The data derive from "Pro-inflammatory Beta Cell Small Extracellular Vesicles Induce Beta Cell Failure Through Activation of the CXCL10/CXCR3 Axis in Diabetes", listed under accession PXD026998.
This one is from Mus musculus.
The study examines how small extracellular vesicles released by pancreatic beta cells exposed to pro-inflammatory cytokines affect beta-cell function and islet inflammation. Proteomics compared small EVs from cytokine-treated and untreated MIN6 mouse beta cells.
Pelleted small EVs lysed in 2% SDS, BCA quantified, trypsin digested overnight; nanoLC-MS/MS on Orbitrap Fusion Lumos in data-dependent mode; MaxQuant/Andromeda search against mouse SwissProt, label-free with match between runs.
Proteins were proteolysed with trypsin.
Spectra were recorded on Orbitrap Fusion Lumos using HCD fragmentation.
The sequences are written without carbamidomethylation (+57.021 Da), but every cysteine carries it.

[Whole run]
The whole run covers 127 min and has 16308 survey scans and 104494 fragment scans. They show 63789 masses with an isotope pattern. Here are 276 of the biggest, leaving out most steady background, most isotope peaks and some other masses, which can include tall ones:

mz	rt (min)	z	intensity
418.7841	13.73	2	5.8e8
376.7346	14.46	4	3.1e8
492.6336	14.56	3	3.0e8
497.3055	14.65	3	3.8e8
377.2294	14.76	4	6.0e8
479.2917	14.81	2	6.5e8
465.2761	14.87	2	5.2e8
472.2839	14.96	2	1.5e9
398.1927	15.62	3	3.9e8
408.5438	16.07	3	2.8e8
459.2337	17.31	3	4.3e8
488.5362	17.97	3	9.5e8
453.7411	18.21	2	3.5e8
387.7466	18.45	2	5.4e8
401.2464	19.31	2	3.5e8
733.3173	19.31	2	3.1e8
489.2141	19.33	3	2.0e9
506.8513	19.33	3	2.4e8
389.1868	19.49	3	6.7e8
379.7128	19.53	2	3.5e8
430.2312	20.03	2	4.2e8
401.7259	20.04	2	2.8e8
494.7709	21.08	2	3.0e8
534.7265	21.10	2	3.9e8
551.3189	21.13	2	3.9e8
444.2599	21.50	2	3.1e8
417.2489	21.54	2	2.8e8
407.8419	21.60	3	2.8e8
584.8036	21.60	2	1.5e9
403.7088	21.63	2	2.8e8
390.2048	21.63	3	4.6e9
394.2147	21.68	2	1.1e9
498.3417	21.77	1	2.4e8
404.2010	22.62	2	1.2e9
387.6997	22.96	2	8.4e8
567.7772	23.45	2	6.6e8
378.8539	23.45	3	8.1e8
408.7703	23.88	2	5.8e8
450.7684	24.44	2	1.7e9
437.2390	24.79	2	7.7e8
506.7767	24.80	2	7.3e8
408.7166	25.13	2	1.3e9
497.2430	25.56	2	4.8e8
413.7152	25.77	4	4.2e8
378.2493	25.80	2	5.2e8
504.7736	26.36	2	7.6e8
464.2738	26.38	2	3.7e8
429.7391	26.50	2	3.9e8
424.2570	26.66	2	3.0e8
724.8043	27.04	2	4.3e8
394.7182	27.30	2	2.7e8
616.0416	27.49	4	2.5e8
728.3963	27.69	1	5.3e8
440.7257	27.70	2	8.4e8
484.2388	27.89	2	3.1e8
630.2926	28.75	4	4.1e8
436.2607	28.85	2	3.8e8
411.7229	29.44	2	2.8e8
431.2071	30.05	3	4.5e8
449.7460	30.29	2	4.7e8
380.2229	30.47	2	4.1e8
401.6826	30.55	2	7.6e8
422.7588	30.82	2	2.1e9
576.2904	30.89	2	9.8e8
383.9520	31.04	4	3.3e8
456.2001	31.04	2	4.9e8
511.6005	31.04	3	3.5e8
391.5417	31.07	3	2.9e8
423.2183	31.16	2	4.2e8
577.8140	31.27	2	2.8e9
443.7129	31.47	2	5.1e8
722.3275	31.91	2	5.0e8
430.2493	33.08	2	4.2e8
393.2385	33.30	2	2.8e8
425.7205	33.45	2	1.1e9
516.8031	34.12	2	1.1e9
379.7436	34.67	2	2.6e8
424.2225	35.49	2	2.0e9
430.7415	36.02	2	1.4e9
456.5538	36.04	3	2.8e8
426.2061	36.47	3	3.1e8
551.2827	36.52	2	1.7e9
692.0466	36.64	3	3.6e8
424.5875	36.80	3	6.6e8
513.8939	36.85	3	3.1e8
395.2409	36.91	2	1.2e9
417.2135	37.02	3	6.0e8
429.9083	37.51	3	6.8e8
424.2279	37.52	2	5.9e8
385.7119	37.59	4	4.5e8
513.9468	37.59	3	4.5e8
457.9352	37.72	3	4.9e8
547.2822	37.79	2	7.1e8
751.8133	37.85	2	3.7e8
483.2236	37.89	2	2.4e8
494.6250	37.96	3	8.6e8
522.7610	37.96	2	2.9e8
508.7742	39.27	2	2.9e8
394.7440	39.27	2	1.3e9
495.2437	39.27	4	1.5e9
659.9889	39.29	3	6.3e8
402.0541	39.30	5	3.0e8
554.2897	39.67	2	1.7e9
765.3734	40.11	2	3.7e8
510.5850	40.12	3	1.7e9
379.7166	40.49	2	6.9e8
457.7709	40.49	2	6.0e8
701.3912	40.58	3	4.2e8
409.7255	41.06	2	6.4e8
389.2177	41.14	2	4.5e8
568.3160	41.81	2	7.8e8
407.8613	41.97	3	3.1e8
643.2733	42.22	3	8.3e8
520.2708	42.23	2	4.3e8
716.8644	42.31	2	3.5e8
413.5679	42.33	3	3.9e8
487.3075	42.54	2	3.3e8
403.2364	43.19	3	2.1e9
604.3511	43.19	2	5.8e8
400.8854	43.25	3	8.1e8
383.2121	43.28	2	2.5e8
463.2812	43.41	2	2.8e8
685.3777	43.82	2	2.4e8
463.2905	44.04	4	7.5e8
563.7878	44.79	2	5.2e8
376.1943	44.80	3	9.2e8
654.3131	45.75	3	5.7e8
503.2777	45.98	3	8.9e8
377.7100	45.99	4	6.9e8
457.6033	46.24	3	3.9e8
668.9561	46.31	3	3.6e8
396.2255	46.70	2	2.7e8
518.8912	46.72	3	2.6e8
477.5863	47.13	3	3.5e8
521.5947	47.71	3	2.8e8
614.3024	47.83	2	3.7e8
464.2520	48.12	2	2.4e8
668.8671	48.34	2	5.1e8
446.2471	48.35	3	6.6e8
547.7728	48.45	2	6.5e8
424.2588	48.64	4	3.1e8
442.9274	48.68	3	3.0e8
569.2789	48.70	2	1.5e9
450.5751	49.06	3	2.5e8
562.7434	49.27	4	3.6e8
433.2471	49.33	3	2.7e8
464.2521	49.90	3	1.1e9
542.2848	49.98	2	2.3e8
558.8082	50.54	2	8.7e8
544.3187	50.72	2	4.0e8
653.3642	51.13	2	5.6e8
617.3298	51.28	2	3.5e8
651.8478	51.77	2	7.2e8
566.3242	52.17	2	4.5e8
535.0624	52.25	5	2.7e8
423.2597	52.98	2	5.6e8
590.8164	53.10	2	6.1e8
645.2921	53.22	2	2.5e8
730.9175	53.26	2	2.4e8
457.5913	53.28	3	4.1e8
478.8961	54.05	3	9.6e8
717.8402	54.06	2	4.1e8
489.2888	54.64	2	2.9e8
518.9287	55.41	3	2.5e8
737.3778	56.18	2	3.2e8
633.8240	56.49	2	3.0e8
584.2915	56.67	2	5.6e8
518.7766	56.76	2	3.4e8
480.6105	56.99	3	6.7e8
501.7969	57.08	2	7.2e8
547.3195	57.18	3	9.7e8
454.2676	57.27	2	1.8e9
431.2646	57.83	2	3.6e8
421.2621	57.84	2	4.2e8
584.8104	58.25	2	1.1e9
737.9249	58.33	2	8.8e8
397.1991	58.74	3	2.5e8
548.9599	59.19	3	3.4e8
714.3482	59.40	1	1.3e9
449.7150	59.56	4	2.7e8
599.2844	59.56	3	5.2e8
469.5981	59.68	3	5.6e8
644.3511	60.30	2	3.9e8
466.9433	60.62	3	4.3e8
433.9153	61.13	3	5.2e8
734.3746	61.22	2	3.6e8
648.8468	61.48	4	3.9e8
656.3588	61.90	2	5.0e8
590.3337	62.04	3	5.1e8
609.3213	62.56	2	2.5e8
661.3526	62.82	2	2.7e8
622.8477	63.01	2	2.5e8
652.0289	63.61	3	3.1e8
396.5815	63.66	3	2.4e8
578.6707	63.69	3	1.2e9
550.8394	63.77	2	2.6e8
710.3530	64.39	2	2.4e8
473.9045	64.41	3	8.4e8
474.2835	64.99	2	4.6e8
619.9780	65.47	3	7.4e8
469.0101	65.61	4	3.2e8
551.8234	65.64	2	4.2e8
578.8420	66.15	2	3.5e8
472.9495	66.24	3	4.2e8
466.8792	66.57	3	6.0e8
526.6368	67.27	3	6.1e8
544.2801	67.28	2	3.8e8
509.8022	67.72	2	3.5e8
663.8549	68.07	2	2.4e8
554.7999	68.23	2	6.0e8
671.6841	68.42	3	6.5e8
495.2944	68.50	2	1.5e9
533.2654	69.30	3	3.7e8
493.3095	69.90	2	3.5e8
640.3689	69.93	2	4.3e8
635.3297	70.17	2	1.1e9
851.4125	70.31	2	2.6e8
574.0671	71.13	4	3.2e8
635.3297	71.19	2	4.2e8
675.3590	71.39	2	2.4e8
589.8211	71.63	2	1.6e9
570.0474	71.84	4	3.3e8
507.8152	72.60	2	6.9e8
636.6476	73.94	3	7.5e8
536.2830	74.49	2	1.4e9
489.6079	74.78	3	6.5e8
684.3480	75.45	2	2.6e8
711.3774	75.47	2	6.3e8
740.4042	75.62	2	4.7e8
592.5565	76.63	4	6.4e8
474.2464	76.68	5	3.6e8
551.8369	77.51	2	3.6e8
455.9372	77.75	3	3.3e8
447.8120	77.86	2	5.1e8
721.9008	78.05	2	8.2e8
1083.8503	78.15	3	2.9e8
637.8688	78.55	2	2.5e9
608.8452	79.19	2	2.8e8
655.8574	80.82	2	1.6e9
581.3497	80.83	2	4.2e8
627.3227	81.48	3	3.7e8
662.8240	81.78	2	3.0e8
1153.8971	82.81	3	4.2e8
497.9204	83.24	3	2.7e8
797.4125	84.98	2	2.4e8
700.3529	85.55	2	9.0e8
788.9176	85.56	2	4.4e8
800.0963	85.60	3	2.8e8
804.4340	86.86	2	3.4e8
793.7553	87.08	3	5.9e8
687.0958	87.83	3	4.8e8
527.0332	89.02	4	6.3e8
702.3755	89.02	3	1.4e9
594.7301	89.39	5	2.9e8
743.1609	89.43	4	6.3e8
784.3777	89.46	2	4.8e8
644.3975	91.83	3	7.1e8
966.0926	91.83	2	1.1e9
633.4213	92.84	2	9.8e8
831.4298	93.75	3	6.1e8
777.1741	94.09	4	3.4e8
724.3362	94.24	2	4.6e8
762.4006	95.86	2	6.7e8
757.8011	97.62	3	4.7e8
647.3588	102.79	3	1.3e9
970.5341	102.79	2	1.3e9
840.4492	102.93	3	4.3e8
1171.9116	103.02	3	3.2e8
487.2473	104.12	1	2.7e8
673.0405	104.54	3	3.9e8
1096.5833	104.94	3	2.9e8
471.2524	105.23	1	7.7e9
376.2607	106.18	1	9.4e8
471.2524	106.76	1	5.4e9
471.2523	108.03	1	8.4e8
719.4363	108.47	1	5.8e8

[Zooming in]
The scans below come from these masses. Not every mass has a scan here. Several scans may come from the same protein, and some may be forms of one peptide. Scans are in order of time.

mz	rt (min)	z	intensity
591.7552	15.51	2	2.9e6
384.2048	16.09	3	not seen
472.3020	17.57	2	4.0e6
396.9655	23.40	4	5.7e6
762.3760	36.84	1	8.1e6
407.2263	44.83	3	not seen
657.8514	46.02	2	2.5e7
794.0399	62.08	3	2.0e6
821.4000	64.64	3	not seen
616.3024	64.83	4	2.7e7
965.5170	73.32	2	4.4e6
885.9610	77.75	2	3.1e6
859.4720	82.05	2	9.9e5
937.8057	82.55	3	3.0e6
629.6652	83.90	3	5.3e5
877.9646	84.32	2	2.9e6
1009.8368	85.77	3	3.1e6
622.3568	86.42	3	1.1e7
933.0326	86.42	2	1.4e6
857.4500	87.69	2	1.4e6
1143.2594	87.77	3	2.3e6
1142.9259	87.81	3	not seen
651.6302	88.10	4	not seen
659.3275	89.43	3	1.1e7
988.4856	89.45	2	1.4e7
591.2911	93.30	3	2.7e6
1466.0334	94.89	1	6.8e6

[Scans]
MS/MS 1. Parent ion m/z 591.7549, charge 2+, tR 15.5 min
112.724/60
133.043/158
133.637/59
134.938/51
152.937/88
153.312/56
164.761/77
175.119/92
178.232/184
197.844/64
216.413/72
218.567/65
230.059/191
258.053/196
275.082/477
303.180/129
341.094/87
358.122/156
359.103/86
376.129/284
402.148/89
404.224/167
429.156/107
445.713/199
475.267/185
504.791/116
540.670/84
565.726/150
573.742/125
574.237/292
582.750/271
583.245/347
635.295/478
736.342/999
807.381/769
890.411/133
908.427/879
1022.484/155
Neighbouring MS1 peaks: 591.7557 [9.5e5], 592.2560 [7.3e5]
Assignments: 175.119 = y1 | 303.180 = y2 | 404.224 = y3 | 475.267 = y4 | 635.295 = y5 | 736.342 = y6 | 807.381 = y7 | 908.427 = y8 | 275.082 = b2 | 376.129 = b3 | 890.411 = y8-18 | 445.713 = y8-18(2+) | 258.053 = b2-17 | 358.122 = b3-18 | 359.103 = b3-17 | 429.156 = b4-18 | 133.043 = a1 | 582.750 = precursor-18(2+) | 583.245 = precursor-17(2+)
Assignment: CNTATCATQR (prob. 99%)
From: Islet amyloid polypeptide (Iapp, P12968)

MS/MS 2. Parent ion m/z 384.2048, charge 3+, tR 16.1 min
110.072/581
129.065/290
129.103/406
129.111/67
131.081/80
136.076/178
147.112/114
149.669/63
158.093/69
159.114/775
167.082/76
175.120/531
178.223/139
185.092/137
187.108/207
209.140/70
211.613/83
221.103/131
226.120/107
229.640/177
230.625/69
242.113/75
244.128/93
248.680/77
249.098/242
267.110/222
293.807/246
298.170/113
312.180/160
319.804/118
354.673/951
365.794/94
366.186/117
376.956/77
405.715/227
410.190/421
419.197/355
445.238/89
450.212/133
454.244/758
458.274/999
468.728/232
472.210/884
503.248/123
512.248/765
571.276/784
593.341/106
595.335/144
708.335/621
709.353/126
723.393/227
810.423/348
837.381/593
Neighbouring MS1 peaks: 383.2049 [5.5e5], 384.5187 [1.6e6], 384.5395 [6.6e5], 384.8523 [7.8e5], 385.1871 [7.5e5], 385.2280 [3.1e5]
Assignments: 175.120 = y1 | 458.274 = y4 | 229.640 = y4(2+) | 595.335 = y5 | 298.170 = y5(2+) | 158.093 = y1-17 | 110.072 = Imm-H
Assignment: QQVEAHPVSR (prob. 90%)
From: Small integral membrane protein 19 (Smim19, Q80ZU4)
Another precursor seems to contribute: GASVEHVCHR, charge 3, m/z 384.52; its peaks: 129.065 = b2 | 312.180 = y2 | 472.210 = y3 | 571.276 = y4 | 708.335 = y5 | 837.381 = y6

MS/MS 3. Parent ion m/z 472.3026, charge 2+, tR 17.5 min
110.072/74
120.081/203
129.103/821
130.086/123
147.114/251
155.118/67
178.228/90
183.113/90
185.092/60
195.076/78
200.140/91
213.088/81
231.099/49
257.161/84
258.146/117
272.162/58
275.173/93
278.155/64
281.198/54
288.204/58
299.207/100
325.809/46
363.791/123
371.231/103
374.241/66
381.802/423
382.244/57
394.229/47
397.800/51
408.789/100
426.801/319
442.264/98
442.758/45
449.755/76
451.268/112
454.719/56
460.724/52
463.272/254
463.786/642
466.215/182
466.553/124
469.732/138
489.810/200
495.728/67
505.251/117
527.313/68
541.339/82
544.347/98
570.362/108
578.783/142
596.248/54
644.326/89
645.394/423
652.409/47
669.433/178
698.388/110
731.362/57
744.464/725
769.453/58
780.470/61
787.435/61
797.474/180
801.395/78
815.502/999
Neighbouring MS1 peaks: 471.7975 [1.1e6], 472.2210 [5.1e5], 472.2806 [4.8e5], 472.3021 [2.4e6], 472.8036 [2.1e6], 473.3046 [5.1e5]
Assignments: 147.114 = y1 | 275.173 = y2 | 374.241 = y3 | 645.394 = y6 | 744.464 = y7 | 815.502 = y8 | 200.140 = b2 | 299.207 = b3 | 570.362 = b6 | 669.433 = b7 | 129.103 = y1-18 | 130.086 = y1-17 | 257.161 = y2-18 | 258.146 = y2-17 | 541.339 = y5-17 | 183.113 = b2-17 | 281.198 = b3-18 | 652.409 = b7-17 | 780.470 = b8-17 | 463.786 = precursor-17(2+) | 272.162 = int(SAI) | 371.231 = int(VSAI)
Assignment: KAVSAIVQK (prob. 99%)
From: RNA-binding protein Nova-2 (Nova2, A0A1W2P872)

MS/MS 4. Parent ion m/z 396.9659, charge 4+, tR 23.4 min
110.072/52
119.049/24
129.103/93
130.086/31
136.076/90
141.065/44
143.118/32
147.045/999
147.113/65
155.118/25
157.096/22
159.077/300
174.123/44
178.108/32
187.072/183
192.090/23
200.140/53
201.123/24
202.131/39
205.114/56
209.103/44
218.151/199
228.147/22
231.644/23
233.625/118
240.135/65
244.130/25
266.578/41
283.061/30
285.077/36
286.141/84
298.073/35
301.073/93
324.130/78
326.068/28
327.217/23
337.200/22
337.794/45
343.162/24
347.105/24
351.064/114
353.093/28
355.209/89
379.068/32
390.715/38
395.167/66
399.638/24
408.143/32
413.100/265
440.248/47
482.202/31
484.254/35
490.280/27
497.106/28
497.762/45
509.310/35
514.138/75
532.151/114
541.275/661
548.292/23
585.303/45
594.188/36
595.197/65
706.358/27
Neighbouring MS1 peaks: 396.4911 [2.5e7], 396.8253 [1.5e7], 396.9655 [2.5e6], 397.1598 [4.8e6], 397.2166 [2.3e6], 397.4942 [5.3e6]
Assignments: 390.715 = y6(2+) | 440.248 = y7(2+) | 497.762 = y8(2+) | 548.292 = y9(2+) | 228.147 = b2 | 327.217 = b3 | 490.280 = b4 | 706.358 = b6 | 110.072 = Imm-H | 136.076 = Imm-Y
Assignment: ARVYTDVNTHRPR (prob. 90%)
From: Casein kinase II subunit alpha (Csnk2a1, Q60737)

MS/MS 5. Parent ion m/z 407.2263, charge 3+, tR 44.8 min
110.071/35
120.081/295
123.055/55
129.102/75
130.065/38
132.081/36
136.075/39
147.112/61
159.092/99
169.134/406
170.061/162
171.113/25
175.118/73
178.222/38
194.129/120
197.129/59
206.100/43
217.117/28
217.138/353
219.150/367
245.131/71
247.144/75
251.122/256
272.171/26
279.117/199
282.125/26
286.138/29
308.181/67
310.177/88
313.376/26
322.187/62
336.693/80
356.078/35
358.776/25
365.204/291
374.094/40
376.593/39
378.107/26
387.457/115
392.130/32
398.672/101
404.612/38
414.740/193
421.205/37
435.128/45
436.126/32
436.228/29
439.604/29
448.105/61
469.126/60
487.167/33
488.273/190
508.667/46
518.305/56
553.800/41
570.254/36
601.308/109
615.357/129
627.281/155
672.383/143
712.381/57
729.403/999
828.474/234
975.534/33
Assignments: 147.112 = y1 | 518.305 = y4 | 615.357 = y5 | 308.181 = y5(2+) | 672.383 = y6 | 336.693 = y6(2+) | 729.403 = y7 | 365.204 = y7(2+) | 828.474 = y8 | 414.740 = y8(2+) | 975.534 = y9 | 488.273 = y9(2+) | 553.800 = y10(2+) | 245.131 = b2 | 129.102 = y1-18 | 712.381 = y7-17 | 217.138 = a2 | 219.150 = int(FV-28) | 247.144 = int(FV) | 251.122 = int(MF-28) | 279.117 = int(MF) | 120.081 = Imm-F
Assignment: IMFVGGPNTRK (prob. 99%)

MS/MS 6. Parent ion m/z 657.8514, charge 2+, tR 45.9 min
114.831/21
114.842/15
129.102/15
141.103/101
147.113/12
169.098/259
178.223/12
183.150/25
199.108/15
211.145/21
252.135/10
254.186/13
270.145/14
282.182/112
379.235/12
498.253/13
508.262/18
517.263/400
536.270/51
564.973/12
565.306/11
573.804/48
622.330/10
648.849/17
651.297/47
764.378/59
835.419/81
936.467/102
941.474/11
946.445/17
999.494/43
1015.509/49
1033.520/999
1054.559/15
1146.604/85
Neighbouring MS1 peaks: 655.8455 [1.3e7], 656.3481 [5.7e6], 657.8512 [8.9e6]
Assignments: 147.113 = y1 | 536.270 = y5 | 651.297 = y6 | 764.378 = y7 | 835.419 = y8 | 936.467 = y9 | 1033.520 = y10 | 517.263 = y10(2+) | 1146.604 = y11 | 573.804 = y11(2+) | 622.330 = y12(2+) | 169.098 = b2 | 282.182 = b3 | 379.235 = b4 | 129.102 = y1-18 | 1015.509 = y10-18 | 508.262 = y10-18(2+) | 141.103 = a2 | 254.186 = a3 | 648.849 = precursor-18(2+) | 183.150 = int(PI-28) | 199.108 = int(PT) | 211.145 = int(PI) | 252.135 = int(PTA-18) | 270.145 = int(PTA)
Assignment: APIPTALDTNSSK (prob. 99%)
From: Galectin-3-binding protein (Lgals3bp, Q07797)

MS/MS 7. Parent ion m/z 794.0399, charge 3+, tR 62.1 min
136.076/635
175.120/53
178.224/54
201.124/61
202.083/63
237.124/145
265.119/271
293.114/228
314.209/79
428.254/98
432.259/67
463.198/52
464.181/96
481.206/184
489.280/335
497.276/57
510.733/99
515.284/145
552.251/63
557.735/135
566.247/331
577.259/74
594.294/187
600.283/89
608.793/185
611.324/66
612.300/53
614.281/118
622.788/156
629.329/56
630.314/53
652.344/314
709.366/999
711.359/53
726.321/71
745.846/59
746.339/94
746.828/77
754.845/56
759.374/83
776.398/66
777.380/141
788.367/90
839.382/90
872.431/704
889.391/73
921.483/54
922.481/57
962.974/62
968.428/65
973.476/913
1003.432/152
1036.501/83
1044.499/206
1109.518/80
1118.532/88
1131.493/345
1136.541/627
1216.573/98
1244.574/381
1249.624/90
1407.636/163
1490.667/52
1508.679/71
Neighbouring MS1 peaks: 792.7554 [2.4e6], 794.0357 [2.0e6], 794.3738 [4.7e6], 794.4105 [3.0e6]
Assignments: 175.120 = y1 | 432.259 = y4 | 489.280 = y5 | 652.344 = y6 | 709.366 = y7 | 872.431 = y8 | 973.476 = y9 | 1136.541 = y10 | 1249.624 = y11 | 962.974 = y16(2+) | 1044.499 = y17(2+) | 293.114 = b2 | 726.321 = b5 | 889.391 = b6 | 1003.432 = b7 | 1131.493 = b8 | 566.247 = b8(2+) | 1244.574 = b9 | 622.788 = b9(2+) | 1407.636 = b10 | 1508.679 = b11 | 754.845 = b11(2+) | 1118.532 = y10-18 | 557.735 = b8-17(2+) | 614.281 = b9-17(2+) | 1490.667 = b11-18 | 745.846 = b11-18(2+) | 746.339 = b11-17(2+) | 265.119 = a2 | 1216.573 = a9 | 788.367 = precursor-17(3+) | 136.076 = Imm-Y
Assignment: YEYNRYNQLYTYGYGSVAR (prob. 99%)
From: Galectin-3-binding protein (Lgals3bp, Q07797)

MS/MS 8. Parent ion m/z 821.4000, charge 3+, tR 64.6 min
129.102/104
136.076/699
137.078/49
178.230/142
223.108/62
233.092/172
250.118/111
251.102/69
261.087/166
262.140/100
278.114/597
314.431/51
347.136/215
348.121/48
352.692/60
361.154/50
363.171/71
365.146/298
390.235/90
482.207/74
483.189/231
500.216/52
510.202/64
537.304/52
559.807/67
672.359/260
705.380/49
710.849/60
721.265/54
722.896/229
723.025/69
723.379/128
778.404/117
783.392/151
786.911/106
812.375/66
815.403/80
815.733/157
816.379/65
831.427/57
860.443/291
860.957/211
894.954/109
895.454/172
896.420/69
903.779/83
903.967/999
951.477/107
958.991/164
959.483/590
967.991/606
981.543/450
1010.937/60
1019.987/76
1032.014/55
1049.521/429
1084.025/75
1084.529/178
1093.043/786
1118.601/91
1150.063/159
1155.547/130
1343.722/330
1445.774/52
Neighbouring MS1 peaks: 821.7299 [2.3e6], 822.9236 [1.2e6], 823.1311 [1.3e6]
Assignments: 262.140 = y2 | 390.235 = y3 | 537.304 = y4 | 981.543 = y8 | 1118.601 = y9 | 559.807 = y9(2+) | 1343.722 = y11 | 672.359 = y11(2+) | 786.911 = y13(2+) | 860.443 = y14(2+) | 903.967 = y15(2+) | 967.991 = y16(2+) | 1049.521 = y17(2+) | 1093.043 = y18(2+) | 1150.063 = y19(2+) | 278.114 = b2 | 365.146 = b3 | 129.102 = y1-18 | 778.404 = y13-17(2+) | 894.954 = y15-18(2+) | 895.454 = y15-17(2+) | 958.991 = y16-18(2+) | 959.483 = y16-17(2+) | 1084.025 = y18-18(2+) | 1084.529 = y18-17(2+) | 261.087 = b2-17 | 347.136 = b3-18 | 348.121 = b3-17 | 510.202 = b4-18 | 250.118 = a2 | 815.403 = precursor-18(3+) | 815.733 = precursor-17(3+) | 223.108 = int(SY-28) | 233.092 = int(SY-18) | 251.102 = int(SY) | 136.076 = Imm-Y | 137.078 = Imm-Y isotope
Assignment: YNSYQSFQTPQHPSFLFKDK (prob. 99%)
From: Galectin-3-binding protein (Lgals3bp, Q07797)

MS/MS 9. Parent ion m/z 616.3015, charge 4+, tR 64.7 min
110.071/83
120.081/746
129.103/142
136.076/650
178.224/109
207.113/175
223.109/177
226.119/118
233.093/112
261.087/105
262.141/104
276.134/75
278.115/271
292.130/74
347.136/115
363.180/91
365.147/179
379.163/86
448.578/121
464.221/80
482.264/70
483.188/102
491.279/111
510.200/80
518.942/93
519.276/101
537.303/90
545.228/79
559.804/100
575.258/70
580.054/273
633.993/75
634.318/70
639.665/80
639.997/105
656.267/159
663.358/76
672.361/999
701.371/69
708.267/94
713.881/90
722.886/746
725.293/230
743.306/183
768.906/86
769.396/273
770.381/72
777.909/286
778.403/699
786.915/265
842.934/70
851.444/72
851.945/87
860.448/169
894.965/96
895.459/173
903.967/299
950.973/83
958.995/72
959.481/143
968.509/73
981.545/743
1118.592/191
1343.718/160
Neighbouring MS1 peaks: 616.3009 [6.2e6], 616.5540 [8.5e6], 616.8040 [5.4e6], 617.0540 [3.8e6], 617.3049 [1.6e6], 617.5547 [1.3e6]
Same neutral mass as scan 8, at another charge and at about the same time. Recurring here: that scan's y8, y9, y9(2+), y11, y11(2+), y13(2+), y14(2+) and y15(2+).
Assignments: 262.141 = y2 | 537.303 = y4 | 981.545 = y8 | 491.279 = y8(2+) | 1118.592 = y9 | 559.804 = y9(2+) | 1343.718 = y11 | 672.361 = y11(2+) | 448.578 = y11(3+) | 722.886 = y12(2+) | 482.264 = y12(3+) | 786.915 = y13(2+) | 860.448 = y14(2+) | 903.967 = y15(2+) | 278.115 = b2 | 365.147 = b3 | 656.267 = b5 | 743.306 = b6 | 129.103 = y1-18 | 663.358 = y11-18(2+) | 713.881 = y12-18(2+) | 777.909 = y13-18(2+) | 778.403 = y13-17(2+) | 851.444 = y14-18(2+) | 851.945 = y14-17(2+) | 894.965 = y15-18(2+) | 895.459 = y15-17(2+) | 958.995 = y16-18(2+) | 959.481 = y16-17(2+) | 261.087 = b2-17 | 347.136 = b3-18 | 510.200 = b4-18 | 725.293 = b6-18 | 226.119 = int(PQ) | 276.134 = int(FQ) | 292.130 = int(YQ) | 363.180 = int(PQH) | 379.163 = int(SYQ) | 110.071 = Imm-H | 120.081 = Imm-F | 136.076 = Imm-Y
Assignment: YNSYQSFQTPQHPSFLFKDK (prob. 99%)
From: Galectin-3-binding protein (Lgals3bp, Q07797)

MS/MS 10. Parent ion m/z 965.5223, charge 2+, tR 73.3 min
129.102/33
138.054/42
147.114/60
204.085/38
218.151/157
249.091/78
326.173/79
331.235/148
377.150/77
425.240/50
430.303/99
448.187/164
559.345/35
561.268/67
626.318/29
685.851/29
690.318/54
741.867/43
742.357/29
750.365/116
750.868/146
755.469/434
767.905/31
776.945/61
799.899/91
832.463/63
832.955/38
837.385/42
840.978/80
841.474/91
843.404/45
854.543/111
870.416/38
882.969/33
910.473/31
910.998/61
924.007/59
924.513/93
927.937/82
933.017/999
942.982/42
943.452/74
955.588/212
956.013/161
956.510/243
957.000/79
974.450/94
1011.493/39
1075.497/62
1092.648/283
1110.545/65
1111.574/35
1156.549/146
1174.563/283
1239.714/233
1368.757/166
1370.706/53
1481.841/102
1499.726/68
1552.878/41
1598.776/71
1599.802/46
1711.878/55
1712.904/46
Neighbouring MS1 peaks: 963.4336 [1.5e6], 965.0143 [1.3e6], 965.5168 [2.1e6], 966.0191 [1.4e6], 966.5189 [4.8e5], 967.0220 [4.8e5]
Assignments: 147.114 = y1 | 218.151 = y2 | 331.235 = y3 | 430.303 = y4 | 559.345 = y5 | 755.469 = y7 | 854.543 = y8 | 955.588 = y9 | 1092.648 = y10 | 1239.714 = y11 | 1368.757 = y12 | 1481.841 = y13 | 1552.878 = y14 | 776.945 = y14(2+) | 840.978 = y15(2+) | 249.091 = b2 | 377.150 = b3 | 448.187 = b4 | 561.268 = b5 | 690.318 = b6 | 837.385 = b7 | 974.450 = b8 | 1075.497 = b9 | 1174.563 = b10 | 685.851 = b12(2+) | 1499.726 = b13 | 750.365 = b13(2+) | 1598.776 = b14 | 799.899 = b14(2+) | 1711.878 = b15 | 129.102 = y1-18 | 832.463 = y15-17(2+) | 626.318 = b6-64 | 1011.493 = b9-64 | 1156.549 = b10-18 | 882.969 = b16-18(2+) | 933.017 = precursor-64(2+) | 956.013 = precursor-18(2+) | 956.510 = precursor-17(2+) | 326.173 = int(PVE) | 425.240 = int(VPVE) | 750.868 = b13(2+) isotope | 841.474 = y15(2+) isotope
Assignment: TM[Oxidation]QALEFHTVPVEVLAK isolated at M+1 (prob. 90%)
From: Galectin-3-binding protein (Lgals3bp, Q07797)

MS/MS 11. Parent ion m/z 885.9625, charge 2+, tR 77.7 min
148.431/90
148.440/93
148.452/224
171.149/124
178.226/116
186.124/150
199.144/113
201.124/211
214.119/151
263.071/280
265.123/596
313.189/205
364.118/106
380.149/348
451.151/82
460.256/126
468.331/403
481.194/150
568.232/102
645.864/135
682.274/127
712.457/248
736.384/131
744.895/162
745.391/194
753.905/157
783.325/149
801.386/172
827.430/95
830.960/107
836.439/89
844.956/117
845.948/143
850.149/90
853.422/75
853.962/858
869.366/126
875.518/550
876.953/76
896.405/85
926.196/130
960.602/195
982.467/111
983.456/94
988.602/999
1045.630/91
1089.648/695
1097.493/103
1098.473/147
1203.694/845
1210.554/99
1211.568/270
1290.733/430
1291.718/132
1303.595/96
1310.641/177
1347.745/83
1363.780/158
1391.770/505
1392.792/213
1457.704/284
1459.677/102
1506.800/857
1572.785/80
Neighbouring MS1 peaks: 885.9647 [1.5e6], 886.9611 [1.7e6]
Assignments: 265.123 = y2 | 380.149 = y3 | 481.194 = y4 | 568.232 = y5 | 682.274 = y6 | 783.325 = y7 | 896.405 = y8 | 1303.595 = y11 | 1459.677 = y12 | 1572.785 = y13 | 836.439 = y14(2+) | 199.144 = b2 | 468.331 = b4 | 712.457 = b6 | 875.518 = b7 | 988.602 = b8 | 1089.648 = b9 | 1203.694 = b10 | 1290.733 = b11 | 645.864 = b11(2+) | 1391.770 = b12 | 1506.800 = b13 | 753.905 = b13(2+) | 827.430 = b14(2+) | 201.124 = y2-64 | 744.895 = b13-18(2+) | 745.391 = b13-17(2+) | 171.149 = a2 | 960.602 = a8 | 1363.780 = a12 | 853.962 = precursor-64(2+) | 876.953 = precursor-18(2+) | 263.071 = int(DM[Oxidation]) | 364.118 = int(TDM[Oxidation]) | 451.151 = int(STDM[Oxidation])
Assignment: VVIRPFYLTNSTDM[Oxidation]V (prob. 99%)
From: Galectin-3-binding protein (Lgals3bp, Q07797)

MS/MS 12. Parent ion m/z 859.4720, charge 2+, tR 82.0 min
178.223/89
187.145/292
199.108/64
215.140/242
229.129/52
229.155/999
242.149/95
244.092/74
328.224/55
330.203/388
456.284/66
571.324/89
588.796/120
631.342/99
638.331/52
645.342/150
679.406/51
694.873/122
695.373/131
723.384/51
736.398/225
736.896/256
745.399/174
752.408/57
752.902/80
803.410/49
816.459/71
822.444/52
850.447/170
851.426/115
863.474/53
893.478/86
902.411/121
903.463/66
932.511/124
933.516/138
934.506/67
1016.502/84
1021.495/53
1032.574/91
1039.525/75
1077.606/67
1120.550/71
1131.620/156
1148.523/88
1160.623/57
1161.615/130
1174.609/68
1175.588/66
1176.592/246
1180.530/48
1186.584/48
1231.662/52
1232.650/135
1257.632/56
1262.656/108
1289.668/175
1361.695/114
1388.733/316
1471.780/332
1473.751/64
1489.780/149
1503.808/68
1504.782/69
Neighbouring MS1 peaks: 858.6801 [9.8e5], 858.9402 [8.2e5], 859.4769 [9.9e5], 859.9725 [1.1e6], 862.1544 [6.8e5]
Assignments: 229.155 = y2 | 330.203 = y3 | 679.406 = y6 | 1131.620 = y10 | 1262.656 = y11 | 1503.808 = y13 | 752.408 = y13(2+) | 215.140 = b2 | 328.224 = b3 | 456.284 = b4 | 1039.525 = b9 | 1176.592 = b10 | 588.796 = b10(2+) | 1289.668 = b11 | 645.342 = b11(2+) | 1388.733 = b12 | 694.873 = b12(2+) | 1489.780 = b13 | 745.399 = b13(2+) | 1471.780 = b13-18 | 736.398 = b13-18(2+) | 736.896 = b13-17(2+) | 187.145 = a2 | 199.108 = int(TP) | 242.149 = int(LQ) | 695.373 = b12(2+) isotope
Assignment: TILQMSLDHHIVTPL (prob. 99%)

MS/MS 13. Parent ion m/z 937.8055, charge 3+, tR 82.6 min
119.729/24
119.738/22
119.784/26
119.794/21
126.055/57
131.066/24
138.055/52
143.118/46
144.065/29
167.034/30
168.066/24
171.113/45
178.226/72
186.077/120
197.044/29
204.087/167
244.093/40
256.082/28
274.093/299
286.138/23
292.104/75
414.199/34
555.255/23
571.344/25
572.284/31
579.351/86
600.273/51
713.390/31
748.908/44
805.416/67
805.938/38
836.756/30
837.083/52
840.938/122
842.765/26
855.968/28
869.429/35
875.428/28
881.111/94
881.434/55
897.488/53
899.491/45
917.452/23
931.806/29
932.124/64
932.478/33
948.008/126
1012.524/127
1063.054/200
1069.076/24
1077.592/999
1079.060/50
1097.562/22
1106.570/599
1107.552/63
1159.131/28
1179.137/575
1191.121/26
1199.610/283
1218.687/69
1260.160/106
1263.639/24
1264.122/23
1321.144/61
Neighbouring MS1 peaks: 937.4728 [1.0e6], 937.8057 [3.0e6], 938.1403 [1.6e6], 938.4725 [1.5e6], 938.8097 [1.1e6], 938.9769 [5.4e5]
Assignments: 571.344 = y9(2+) | 805.416 = y13(2+) | 840.938 = y14(2+) | 897.488 = y15(2+) | 948.008 = y16(2+) | 1012.524 = y17(2+) | 1063.054 = y18(2+) | 1106.570 = y19(2+) | 1199.610 = y20(2+) | 1263.639 = y21(2+) | 1321.144 = y22(2+) | 171.113 = b2 | 286.138 = b3 | 414.199 = b4 | 600.273 = b5 | 1097.562 = y19-18(2+) | 143.118 = a2 | 572.284 = a5 | 931.806 = precursor-18(3+) | 932.124 = precursor-17(3+)
Assignment: AVDQWSTETIASHEDIERLVEQVR (prob. 90%)
From: Galectin-3-binding protein (Lgals3bp, Q07797)

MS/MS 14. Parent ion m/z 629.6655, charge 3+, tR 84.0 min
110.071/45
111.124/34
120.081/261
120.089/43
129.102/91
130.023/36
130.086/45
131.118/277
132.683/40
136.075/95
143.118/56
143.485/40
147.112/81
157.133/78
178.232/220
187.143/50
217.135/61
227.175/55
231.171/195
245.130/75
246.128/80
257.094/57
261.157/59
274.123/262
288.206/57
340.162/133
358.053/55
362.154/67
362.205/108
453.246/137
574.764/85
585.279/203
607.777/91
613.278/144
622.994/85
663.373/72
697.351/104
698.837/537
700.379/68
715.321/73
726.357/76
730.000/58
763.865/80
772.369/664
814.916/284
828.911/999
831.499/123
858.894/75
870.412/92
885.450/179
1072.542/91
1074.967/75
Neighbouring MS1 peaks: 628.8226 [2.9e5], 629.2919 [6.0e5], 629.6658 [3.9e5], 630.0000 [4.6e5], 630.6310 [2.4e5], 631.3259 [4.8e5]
Assignments: 231.171 = y2 | 585.279 = b6 | 698.837 = b13(2+) | 772.369 = b14(2+) | 828.911 = b15(2+) | 885.450 = b16(2+) | 763.865 = b14-17(2+) | 227.175 = int(LL) | 120.081 = Imm-F
Assignment: RNAAGDPNRESLDFLLV (prob. 90%)
From: Islet amyloid polypeptide (Iapp, P12968)

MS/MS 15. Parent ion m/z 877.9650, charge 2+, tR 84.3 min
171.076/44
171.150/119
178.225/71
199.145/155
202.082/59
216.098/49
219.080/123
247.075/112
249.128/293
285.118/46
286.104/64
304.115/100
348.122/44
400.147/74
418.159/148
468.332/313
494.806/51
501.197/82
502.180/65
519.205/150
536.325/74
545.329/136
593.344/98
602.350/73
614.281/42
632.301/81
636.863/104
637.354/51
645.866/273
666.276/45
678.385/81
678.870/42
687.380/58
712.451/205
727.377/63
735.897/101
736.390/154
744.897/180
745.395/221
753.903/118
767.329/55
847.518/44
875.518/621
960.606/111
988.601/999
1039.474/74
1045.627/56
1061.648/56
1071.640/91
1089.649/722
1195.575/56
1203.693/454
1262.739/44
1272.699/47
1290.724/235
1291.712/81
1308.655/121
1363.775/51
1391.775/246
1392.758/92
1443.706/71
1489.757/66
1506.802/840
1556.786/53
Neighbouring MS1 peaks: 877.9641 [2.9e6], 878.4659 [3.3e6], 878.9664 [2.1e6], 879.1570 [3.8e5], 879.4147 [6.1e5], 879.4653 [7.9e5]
Relative to scan 11, this peptide measures about 15.99 Da lighter. The peaks in common include scan 11's b8, b9, b10, b11, b11(2+), b12, b13 and b13(2+). Shifted by that mass: scan 11's y2 to 249.128, y6 to 666.276, y7 to 767.329, y12 to 1443.706, y13 to 1556.786.
Assignments: 249.128 = y2 | 666.276 = y6 | 767.329 = y7 | 1443.706 = y12 | 1556.786 = y13 | 199.145 = b2 | 468.332 = b4 | 712.451 = b6 | 875.518 = b7 | 988.601 = b8 | 494.806 = b8(2+) | 1089.649 = b9 | 545.329 = b9(2+) | 1203.693 = b10 | 602.350 = b10(2+) | 1290.724 = b11 | 645.866 = b11(2+) | 1391.775 = b12 | 1506.802 = b13 | 753.903 = b13(2+) | 1071.640 = b9-18 | 536.325 = b9-18(2+) | 593.344 = b10-18(2+) | 636.863 = b11-18(2+) | 637.354 = b11-17(2+) | 687.380 = b12-18(2+) | 744.897 = b13-18(2+) | 745.395 = b13-17(2+) | 171.150 = a2 | 847.518 = a7 | 960.606 = a8 | 1061.648 = a9 | 1262.739 = a11 | 1363.775 = a12 | 202.082 = int(NS) | 216.098 = int(TN) | 219.080 = int(DM-28) | 247.075 = int(DM) | 286.104 = int(STD-18) | 304.115 = int(STD) | 348.122 = int(TDM) | 418.159 = int(NSTD)
Assignment: VVIRPFYLTNSTDMV (prob. 99%)
From: Galectin-3-binding protein (Lgals3bp, Q07797)

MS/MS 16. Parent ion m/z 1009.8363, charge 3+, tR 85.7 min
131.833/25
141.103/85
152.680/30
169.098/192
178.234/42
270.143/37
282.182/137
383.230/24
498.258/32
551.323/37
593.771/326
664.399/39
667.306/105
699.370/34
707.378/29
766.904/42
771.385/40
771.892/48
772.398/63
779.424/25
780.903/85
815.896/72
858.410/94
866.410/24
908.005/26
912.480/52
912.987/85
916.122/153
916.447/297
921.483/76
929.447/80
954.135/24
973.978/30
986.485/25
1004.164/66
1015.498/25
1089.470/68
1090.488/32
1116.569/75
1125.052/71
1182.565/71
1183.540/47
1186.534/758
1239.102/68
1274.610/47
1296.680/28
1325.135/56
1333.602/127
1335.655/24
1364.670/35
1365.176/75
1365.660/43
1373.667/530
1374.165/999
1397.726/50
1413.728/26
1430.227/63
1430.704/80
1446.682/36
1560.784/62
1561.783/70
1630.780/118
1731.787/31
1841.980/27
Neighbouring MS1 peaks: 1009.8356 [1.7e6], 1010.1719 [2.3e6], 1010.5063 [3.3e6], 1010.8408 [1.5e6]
Compared with scan 6, this peptide measures about 1712.80 Da heavier. Recurring here: scan 6's b2 and b3. Moved by the same mass, divided by the ion's charge: that scan's y10(2+) to 1373.667 (y26(2+) here), y11(2+) to 1430.227 (y27(2+) here).
Assignments: 771.385 = y7 | 858.410 = y8 | 929.447 = y9 | 1089.470 = y10 | 1186.534 = y11 | 593.771 = y11(2+) | 1333.602 = y12 | 667.306 = y12(2+) | 1446.682 = y13 | 1630.780 = y15 | 815.896 = y15(2+) | 1731.787 = y16 | 866.410 = y16(2+) | 973.978 = y18(2+) | 1125.052 = y21(2+) | 1182.565 = y22(2+) | 1239.102 = y23(2+) | 1274.610 = y24(2+) | 1325.135 = y25(2+) | 1373.667 = y26(2+) | 1430.227 = y27(2+) | 169.098 = b2 | 282.182 = b3 | 551.323 = b6 | 664.399 = b7 | 779.424 = b8 | 1296.680 = b13 | 1397.726 = b14 | 699.370 = b14(2+) | 1841.980 = b18 | 921.483 = b18(2+) | 1364.670 = y26-18(2+) | 912.480 = b18-18(2+) | 912.987 = b18-17(2+) | 141.103 = a2 | 1004.164 = precursor-17(3+) | 270.143 = int(PTA) | 383.230 = int(IPTA) | 498.258 = int(PTALD) | 1365.176 = y26-18(2+) isotope | 1374.165 = y26(2+) isotope
Assignment: APIPTALDTNSSKTPSLFPCASGAFSSFR (prob. 99%)
From: Galectin-3-binding protein (Lgals3bp, Q07797)

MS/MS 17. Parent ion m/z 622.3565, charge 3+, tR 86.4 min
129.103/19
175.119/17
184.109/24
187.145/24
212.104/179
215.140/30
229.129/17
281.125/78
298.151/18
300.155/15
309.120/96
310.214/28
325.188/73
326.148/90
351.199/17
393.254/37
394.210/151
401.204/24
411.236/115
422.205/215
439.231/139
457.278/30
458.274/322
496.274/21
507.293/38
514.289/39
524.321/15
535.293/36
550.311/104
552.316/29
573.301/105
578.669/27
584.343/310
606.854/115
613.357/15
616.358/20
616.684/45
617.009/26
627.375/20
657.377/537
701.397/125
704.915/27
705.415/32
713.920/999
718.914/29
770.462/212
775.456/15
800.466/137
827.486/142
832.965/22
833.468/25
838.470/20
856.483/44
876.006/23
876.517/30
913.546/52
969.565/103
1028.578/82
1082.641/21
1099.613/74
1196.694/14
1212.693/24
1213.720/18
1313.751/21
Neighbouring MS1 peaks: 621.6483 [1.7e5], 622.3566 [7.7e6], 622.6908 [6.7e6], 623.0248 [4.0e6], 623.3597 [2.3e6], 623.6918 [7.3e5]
Assignments: 175.119 = y1 | 458.274 = y4 | 573.301 = y5 | 701.397 = y6 | 351.199 = y6(2+) | 800.466 = y7 | 913.546 = y8 | 457.278 = y8(2+) | 1028.578 = y9 | 1099.613 = y10 | 550.311 = y10(2+) | 1212.693 = y11 | 606.854 = y11(2+) | 1313.751 = y12 | 657.377 = y12(2+) | 713.920 = y13(2+) | 770.462 = y14(2+) | 827.486 = y15(2+) | 876.006 = y16(2+) | 584.343 = y16(3+) | 212.104 = b3 | 326.148 = b4 | 439.231 = b5 | 552.316 = b6 | 704.915 = y13-18(2+) | 309.120 = b4-17 | 422.205 = b5-17 | 535.293 = b6-17 | 184.109 = a3 | 298.151 = a4 | 411.236 = a5 | 524.321 = a6 | 616.358 = precursor-18(3+) | 616.684 = precursor-17(3+) | 187.145 = int(IT-28) | 215.140 = int(IT) | 300.155 = int(LAD) | 325.188 = int(PNI) | 401.204 = int(TLAD) | 705.415 = y13-18(2+) isotope
Assignment: GGPNIITLADIVKDPVSR (prob. 99%)
From: Casein kinase II subunit alpha (Csnk2a1, Q60737)

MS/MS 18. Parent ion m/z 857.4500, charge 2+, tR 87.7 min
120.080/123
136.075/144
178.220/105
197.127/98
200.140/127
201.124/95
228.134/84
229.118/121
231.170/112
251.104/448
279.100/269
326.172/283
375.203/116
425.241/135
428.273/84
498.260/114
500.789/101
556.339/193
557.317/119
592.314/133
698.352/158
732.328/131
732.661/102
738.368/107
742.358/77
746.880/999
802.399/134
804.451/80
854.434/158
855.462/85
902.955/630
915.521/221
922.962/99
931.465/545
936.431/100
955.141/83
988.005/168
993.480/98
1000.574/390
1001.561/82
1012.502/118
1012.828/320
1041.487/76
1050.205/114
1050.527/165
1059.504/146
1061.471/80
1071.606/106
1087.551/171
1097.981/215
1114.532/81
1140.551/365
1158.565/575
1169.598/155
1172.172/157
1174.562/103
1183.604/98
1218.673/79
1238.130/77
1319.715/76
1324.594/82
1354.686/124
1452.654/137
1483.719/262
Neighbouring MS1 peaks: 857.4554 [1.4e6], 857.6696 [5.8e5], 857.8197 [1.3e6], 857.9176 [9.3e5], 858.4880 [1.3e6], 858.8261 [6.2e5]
Assignments: 231.170 = y2 | 556.339 = y5 | 1169.598 = y10 | 1059.504 = b9 | 1158.565 = b10 | 1354.686 = b12 | 1483.719 = b13 | 742.358 = b13(2+) | 1041.487 = b9-18 | 1140.551 = b10-18 | 120.080 = Imm-F
Assignment: TMQALEFHTVPVEVL (prob. 50%); or anything else (prob. 50%)
From: Galectin-3-binding protein (Lgals3bp, Q07797), if the peptide is right

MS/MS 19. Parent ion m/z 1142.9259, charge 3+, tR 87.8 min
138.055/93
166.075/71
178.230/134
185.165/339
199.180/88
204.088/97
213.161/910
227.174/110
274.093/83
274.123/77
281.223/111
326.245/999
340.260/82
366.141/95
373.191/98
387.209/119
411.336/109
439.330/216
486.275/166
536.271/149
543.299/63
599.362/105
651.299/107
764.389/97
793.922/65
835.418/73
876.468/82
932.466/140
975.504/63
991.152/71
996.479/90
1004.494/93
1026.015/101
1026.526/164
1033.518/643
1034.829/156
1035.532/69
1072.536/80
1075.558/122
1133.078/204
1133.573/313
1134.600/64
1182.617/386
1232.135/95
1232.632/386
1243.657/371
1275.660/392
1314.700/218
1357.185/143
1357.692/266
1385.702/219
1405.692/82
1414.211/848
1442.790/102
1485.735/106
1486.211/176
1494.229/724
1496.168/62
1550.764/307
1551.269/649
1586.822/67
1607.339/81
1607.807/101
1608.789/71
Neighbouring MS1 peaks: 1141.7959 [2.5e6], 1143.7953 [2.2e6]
Assignments: 536.271 = y5 | 651.299 = y6 | 764.389 = y7 | 835.418 = y8 | 1033.518 = y10 | 1243.657 = y12 | 1314.700 = y13 | 1442.790 = y14 | 1586.822 = y16 | 793.922 = y16(2+) | 975.504 = y19(2+) | 1026.015 = y20(2+) | 1075.558 = y21(2+) | 1133.078 = y22(2+) | 1182.617 = y23(2+) | 1232.135 = y24(2+) | 1275.660 = y25(2+) | 1357.185 = y26(2+) | 1385.702 = y27(2+) | 1414.211 = y28(2+) | 1494.229 = y29(2+) | 1550.764 = y30(2+) | 213.161 = b2 | 326.245 = b3 | 439.330 = b4 | 599.362 = b5 | 876.468 = b8 | 1405.692 = y28-17(2+) | 185.165 = a2 | 411.336 = a4 | 199.180 = int(LI-28) | 227.174 = int(LI) | 274.123 = int(LC) | 340.260 = int(LIL) | 387.209 = int(ILC) | 1026.526 = y20(2+) isotope | 1133.573 = y22(2+) isotope | 1232.632 = y24(2+) isotope | 1357.692 = y26(2+) isotope | 1551.269 = y30(2+) isotope
Assignment: VLILCGGYSVVDVTSFEGSKAPIPTALDTNSSK isolated at M+1 (prob. 99%)
From: Galectin-3-binding protein (Lgals3bp, Q07797)

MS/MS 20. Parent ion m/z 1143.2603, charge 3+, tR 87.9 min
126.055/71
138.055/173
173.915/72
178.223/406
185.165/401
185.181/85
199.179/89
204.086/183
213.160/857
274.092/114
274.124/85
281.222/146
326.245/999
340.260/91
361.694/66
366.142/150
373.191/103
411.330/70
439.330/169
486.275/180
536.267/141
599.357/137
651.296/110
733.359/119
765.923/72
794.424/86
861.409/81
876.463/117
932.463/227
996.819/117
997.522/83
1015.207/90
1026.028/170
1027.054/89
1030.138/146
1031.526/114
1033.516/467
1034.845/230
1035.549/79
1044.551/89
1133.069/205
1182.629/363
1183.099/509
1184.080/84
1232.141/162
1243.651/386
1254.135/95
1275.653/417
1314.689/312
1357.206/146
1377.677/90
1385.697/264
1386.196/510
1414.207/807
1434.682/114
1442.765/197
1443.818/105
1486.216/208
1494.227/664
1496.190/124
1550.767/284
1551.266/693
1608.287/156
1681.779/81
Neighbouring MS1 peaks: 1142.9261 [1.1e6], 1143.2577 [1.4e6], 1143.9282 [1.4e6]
Assignments: 536.267 = y5 | 651.296 = y6 | 1033.516 = y10 | 1243.651 = y12 | 1314.689 = y13 | 1442.765 = y14 | 1026.028 = y20(2+) | 1133.069 = y22(2+) | 1232.141 = y24(2+) | 1275.653 = y25(2+) | 1357.206 = y26(2+) | 1385.697 = y27(2+) | 1414.207 = y28(2+) | 1494.227 = y29(2+) | 1550.767 = y30(2+) | 213.160 = b2 | 326.245 = b3 | 439.330 = b4 | 599.357 = b5 | 876.463 = b8 | 1044.551 = b10-18 | 185.165 = a2 | 274.124 = int(LC) | 340.260 = int(LIL) | 1386.196 = y27(2+) isotope | 1551.266 = y30(2+) isotope
Assignment: VLILCGGYSVVDVTSFEGSKAPIPTALDTNSSK isolated at M+2 (prob. 99%)
From: Galectin-3-binding protein (Lgals3bp, Q07797)

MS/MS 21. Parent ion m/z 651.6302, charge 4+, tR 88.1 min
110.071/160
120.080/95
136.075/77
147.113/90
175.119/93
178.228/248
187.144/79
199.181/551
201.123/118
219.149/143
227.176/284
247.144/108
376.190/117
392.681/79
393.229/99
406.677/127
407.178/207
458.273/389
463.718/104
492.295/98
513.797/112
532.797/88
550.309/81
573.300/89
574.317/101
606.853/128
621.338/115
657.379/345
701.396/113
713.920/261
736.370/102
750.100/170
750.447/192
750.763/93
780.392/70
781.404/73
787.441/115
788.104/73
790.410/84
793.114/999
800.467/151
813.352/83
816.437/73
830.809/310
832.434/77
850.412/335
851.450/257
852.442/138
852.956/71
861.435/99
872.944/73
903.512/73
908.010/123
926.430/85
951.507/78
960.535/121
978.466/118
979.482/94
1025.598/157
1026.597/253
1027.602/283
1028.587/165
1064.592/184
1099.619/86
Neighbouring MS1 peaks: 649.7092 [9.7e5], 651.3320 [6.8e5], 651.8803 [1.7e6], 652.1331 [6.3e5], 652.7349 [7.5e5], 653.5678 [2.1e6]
Compared with scan 17, the neutral mass is about 738.44 Da heavier. Recurring here: that scan's y6, y7, y9, y10, y10(2+), y11(2+), y12(2+) and y13(2+). Moved by the same mass: scan 17's b4 to 1064.592 (b10 here).
Assignments: 175.119 = y1 | 458.273 = y4 | 573.300 = y5 | 701.396 = y6 | 800.467 = y7 | 1028.587 = y9 | 1099.619 = y10 | 550.309 = y10(2+) | 606.853 = y11(2+) | 657.379 = y12(2+) | 713.920 = y13(2+) | 750.100 = y21(3+) | 793.114 = y22(3+) | 830.809 = y23(3+) | 227.176 = b2 | 1064.592 = b10 | 532.797 = b10(2+) | 199.181 = a2
Assignment: ILENLRGGPNIITLADIVKDPVSR (prob. 99%)
From: Casein kinase II subunit alpha (Csnk2a1, Q60737)

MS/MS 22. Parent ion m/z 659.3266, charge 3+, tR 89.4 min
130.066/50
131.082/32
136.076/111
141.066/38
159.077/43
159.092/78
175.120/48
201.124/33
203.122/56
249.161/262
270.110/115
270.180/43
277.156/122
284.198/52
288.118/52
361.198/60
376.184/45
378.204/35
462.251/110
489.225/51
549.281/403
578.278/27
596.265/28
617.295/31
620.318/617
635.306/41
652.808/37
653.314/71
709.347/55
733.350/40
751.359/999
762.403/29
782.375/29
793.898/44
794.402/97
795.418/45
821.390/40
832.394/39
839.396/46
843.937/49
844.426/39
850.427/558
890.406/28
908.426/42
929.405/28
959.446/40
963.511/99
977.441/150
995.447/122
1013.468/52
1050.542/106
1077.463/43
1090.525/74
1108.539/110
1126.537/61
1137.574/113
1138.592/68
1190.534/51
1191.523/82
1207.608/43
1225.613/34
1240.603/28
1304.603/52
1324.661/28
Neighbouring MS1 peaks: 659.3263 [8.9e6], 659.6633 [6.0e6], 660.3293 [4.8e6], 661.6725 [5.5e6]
Assignments: 175.120 = y1 | 361.198 = y2 | 462.251 = y3 | 549.281 = y4 | 620.318 = y5 | 751.359 = y6 | 376.184 = y6(2+) | 850.427 = y7 | 963.511 = y8 | 1050.542 = y9 | 1137.574 = y10 | 277.156 = b2 | 378.204 = b3 | 653.314 = b6 | 839.396 = b7 | 1013.468 = b9 | 1126.537 = b10 | 1225.613 = b11 | 733.350 = y6-18 | 635.306 = b6-18 | 821.390 = b7-18 | 908.426 = b8-18 | 995.447 = b9-18 | 1108.539 = b10-18 | 1207.608 = b11-18 | 249.161 = a2 | 131.082 = int(AS-28) | 141.066 = int(AS-18) | 159.077 = int(AS) | 201.124 = int(SL) | 136.076 = Imm-Y | 159.092 = Imm-W
Assignment: LYTSSTWSSLVMASTWR (prob. 99%)
From: Galectin-3-binding protein (Lgals3bp, Q07797)

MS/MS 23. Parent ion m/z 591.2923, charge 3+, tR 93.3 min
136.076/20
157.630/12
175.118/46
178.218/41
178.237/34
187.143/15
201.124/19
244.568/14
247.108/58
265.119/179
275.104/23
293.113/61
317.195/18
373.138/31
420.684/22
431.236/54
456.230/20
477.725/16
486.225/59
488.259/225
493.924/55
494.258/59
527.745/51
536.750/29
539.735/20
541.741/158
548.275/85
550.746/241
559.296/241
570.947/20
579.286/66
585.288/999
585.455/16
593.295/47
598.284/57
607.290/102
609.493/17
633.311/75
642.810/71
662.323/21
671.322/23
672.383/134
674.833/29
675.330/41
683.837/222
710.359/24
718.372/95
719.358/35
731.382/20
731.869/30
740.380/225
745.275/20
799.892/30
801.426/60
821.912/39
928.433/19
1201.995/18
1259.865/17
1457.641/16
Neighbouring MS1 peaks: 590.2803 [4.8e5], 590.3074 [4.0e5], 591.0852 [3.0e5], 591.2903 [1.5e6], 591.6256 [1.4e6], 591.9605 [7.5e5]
Assignments: none made
Assignment: unknown

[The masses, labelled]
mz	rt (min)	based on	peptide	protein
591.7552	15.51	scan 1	CNTATCATQR	Iapp
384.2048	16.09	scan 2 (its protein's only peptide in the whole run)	QQVEAHPVSR	Smim19 (rests on one peptide)
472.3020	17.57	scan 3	KAVSAIVQK	Nova2
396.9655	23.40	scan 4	ARVYTDVNTHRPR	Csnk2a1
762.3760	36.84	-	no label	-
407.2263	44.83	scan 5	IMFVGGPNTRK	-
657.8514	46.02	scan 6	APIPTALDTNSSK	Lgals3bp
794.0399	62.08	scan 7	YEYNRYNQLYTYGYGSVAR	Lgals3bp
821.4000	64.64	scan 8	YNSYQSFQTPQHPSFLFKDK	Lgals3bp
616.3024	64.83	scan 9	YNSYQSFQTPQHPSFLFKDK	Lgals3bp
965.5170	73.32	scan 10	TM[Oxidation]QALEFHTVPVEVLAK isolated at M+1	Lgals3bp
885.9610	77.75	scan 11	VVIRPFYLTNSTDM[Oxidation]V	Lgals3bp
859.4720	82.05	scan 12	TILQMSLDHHIVTPL	-
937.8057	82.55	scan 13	AVDQWSTETIASHEDIERLVEQVR	Lgals3bp
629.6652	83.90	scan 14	RNAAGDPNRESLDFLLV	Iapp
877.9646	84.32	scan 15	VVIRPFYLTNSTDMV	Lgals3bp
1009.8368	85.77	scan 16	APIPTALDTNSSKTPSLFPCASGAFSSFR	Lgals3bp
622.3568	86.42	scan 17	GGPNIITLADIVKDPVSR	Csnk2a1
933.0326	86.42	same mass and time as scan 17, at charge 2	GGPNIITLADIVKDPVSR	Csnk2a1
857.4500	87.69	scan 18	TMQALEFHTVPVEVL (only a guess)	Lgals3bp, if the peptide is right
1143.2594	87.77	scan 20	VLILCGGYSVVDVTSFEGSKAPIPTALDTNSSK isolated at M+2	Lgals3bp
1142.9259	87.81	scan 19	VLILCGGYSVVDVTSFEGSKAPIPTALDTNSSK isolated at M+1	Lgals3bp
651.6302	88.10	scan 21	ILENLRGGPNIITLADIVKDPVSR	Csnk2a1
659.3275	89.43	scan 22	LYTSSTWSSLVMASTWR	Lgals3bp
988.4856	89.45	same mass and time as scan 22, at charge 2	LYTSSTWSSLVMASTWR	Lgals3bp
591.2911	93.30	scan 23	no label	-
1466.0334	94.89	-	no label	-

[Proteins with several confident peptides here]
- Scans 1 and 14: 2 peptides of Islet amyloid polypeptide (Iapp, P12968). These scans cover residues 39-48 and 77-93 of its 93 residues.
- Scans 4, 17 and 21: 3 peptides of Casein kinase II subunit alpha (Csnk2a1, Q60737). These scans cover residues 9-21 and 84-107 of its 391 residues.
- Scans 6, 7, 8, 9, 10, 11, 13, 15, 16, 19, 20 and 22: 9 peptides of Galectin-3-binding protein (Lgals3bp, Q07797). These scans cover residues 324-347, 377-393, 408-424, 428-466 and 514-577 of its 577 residues. Scan 18 may belong here too.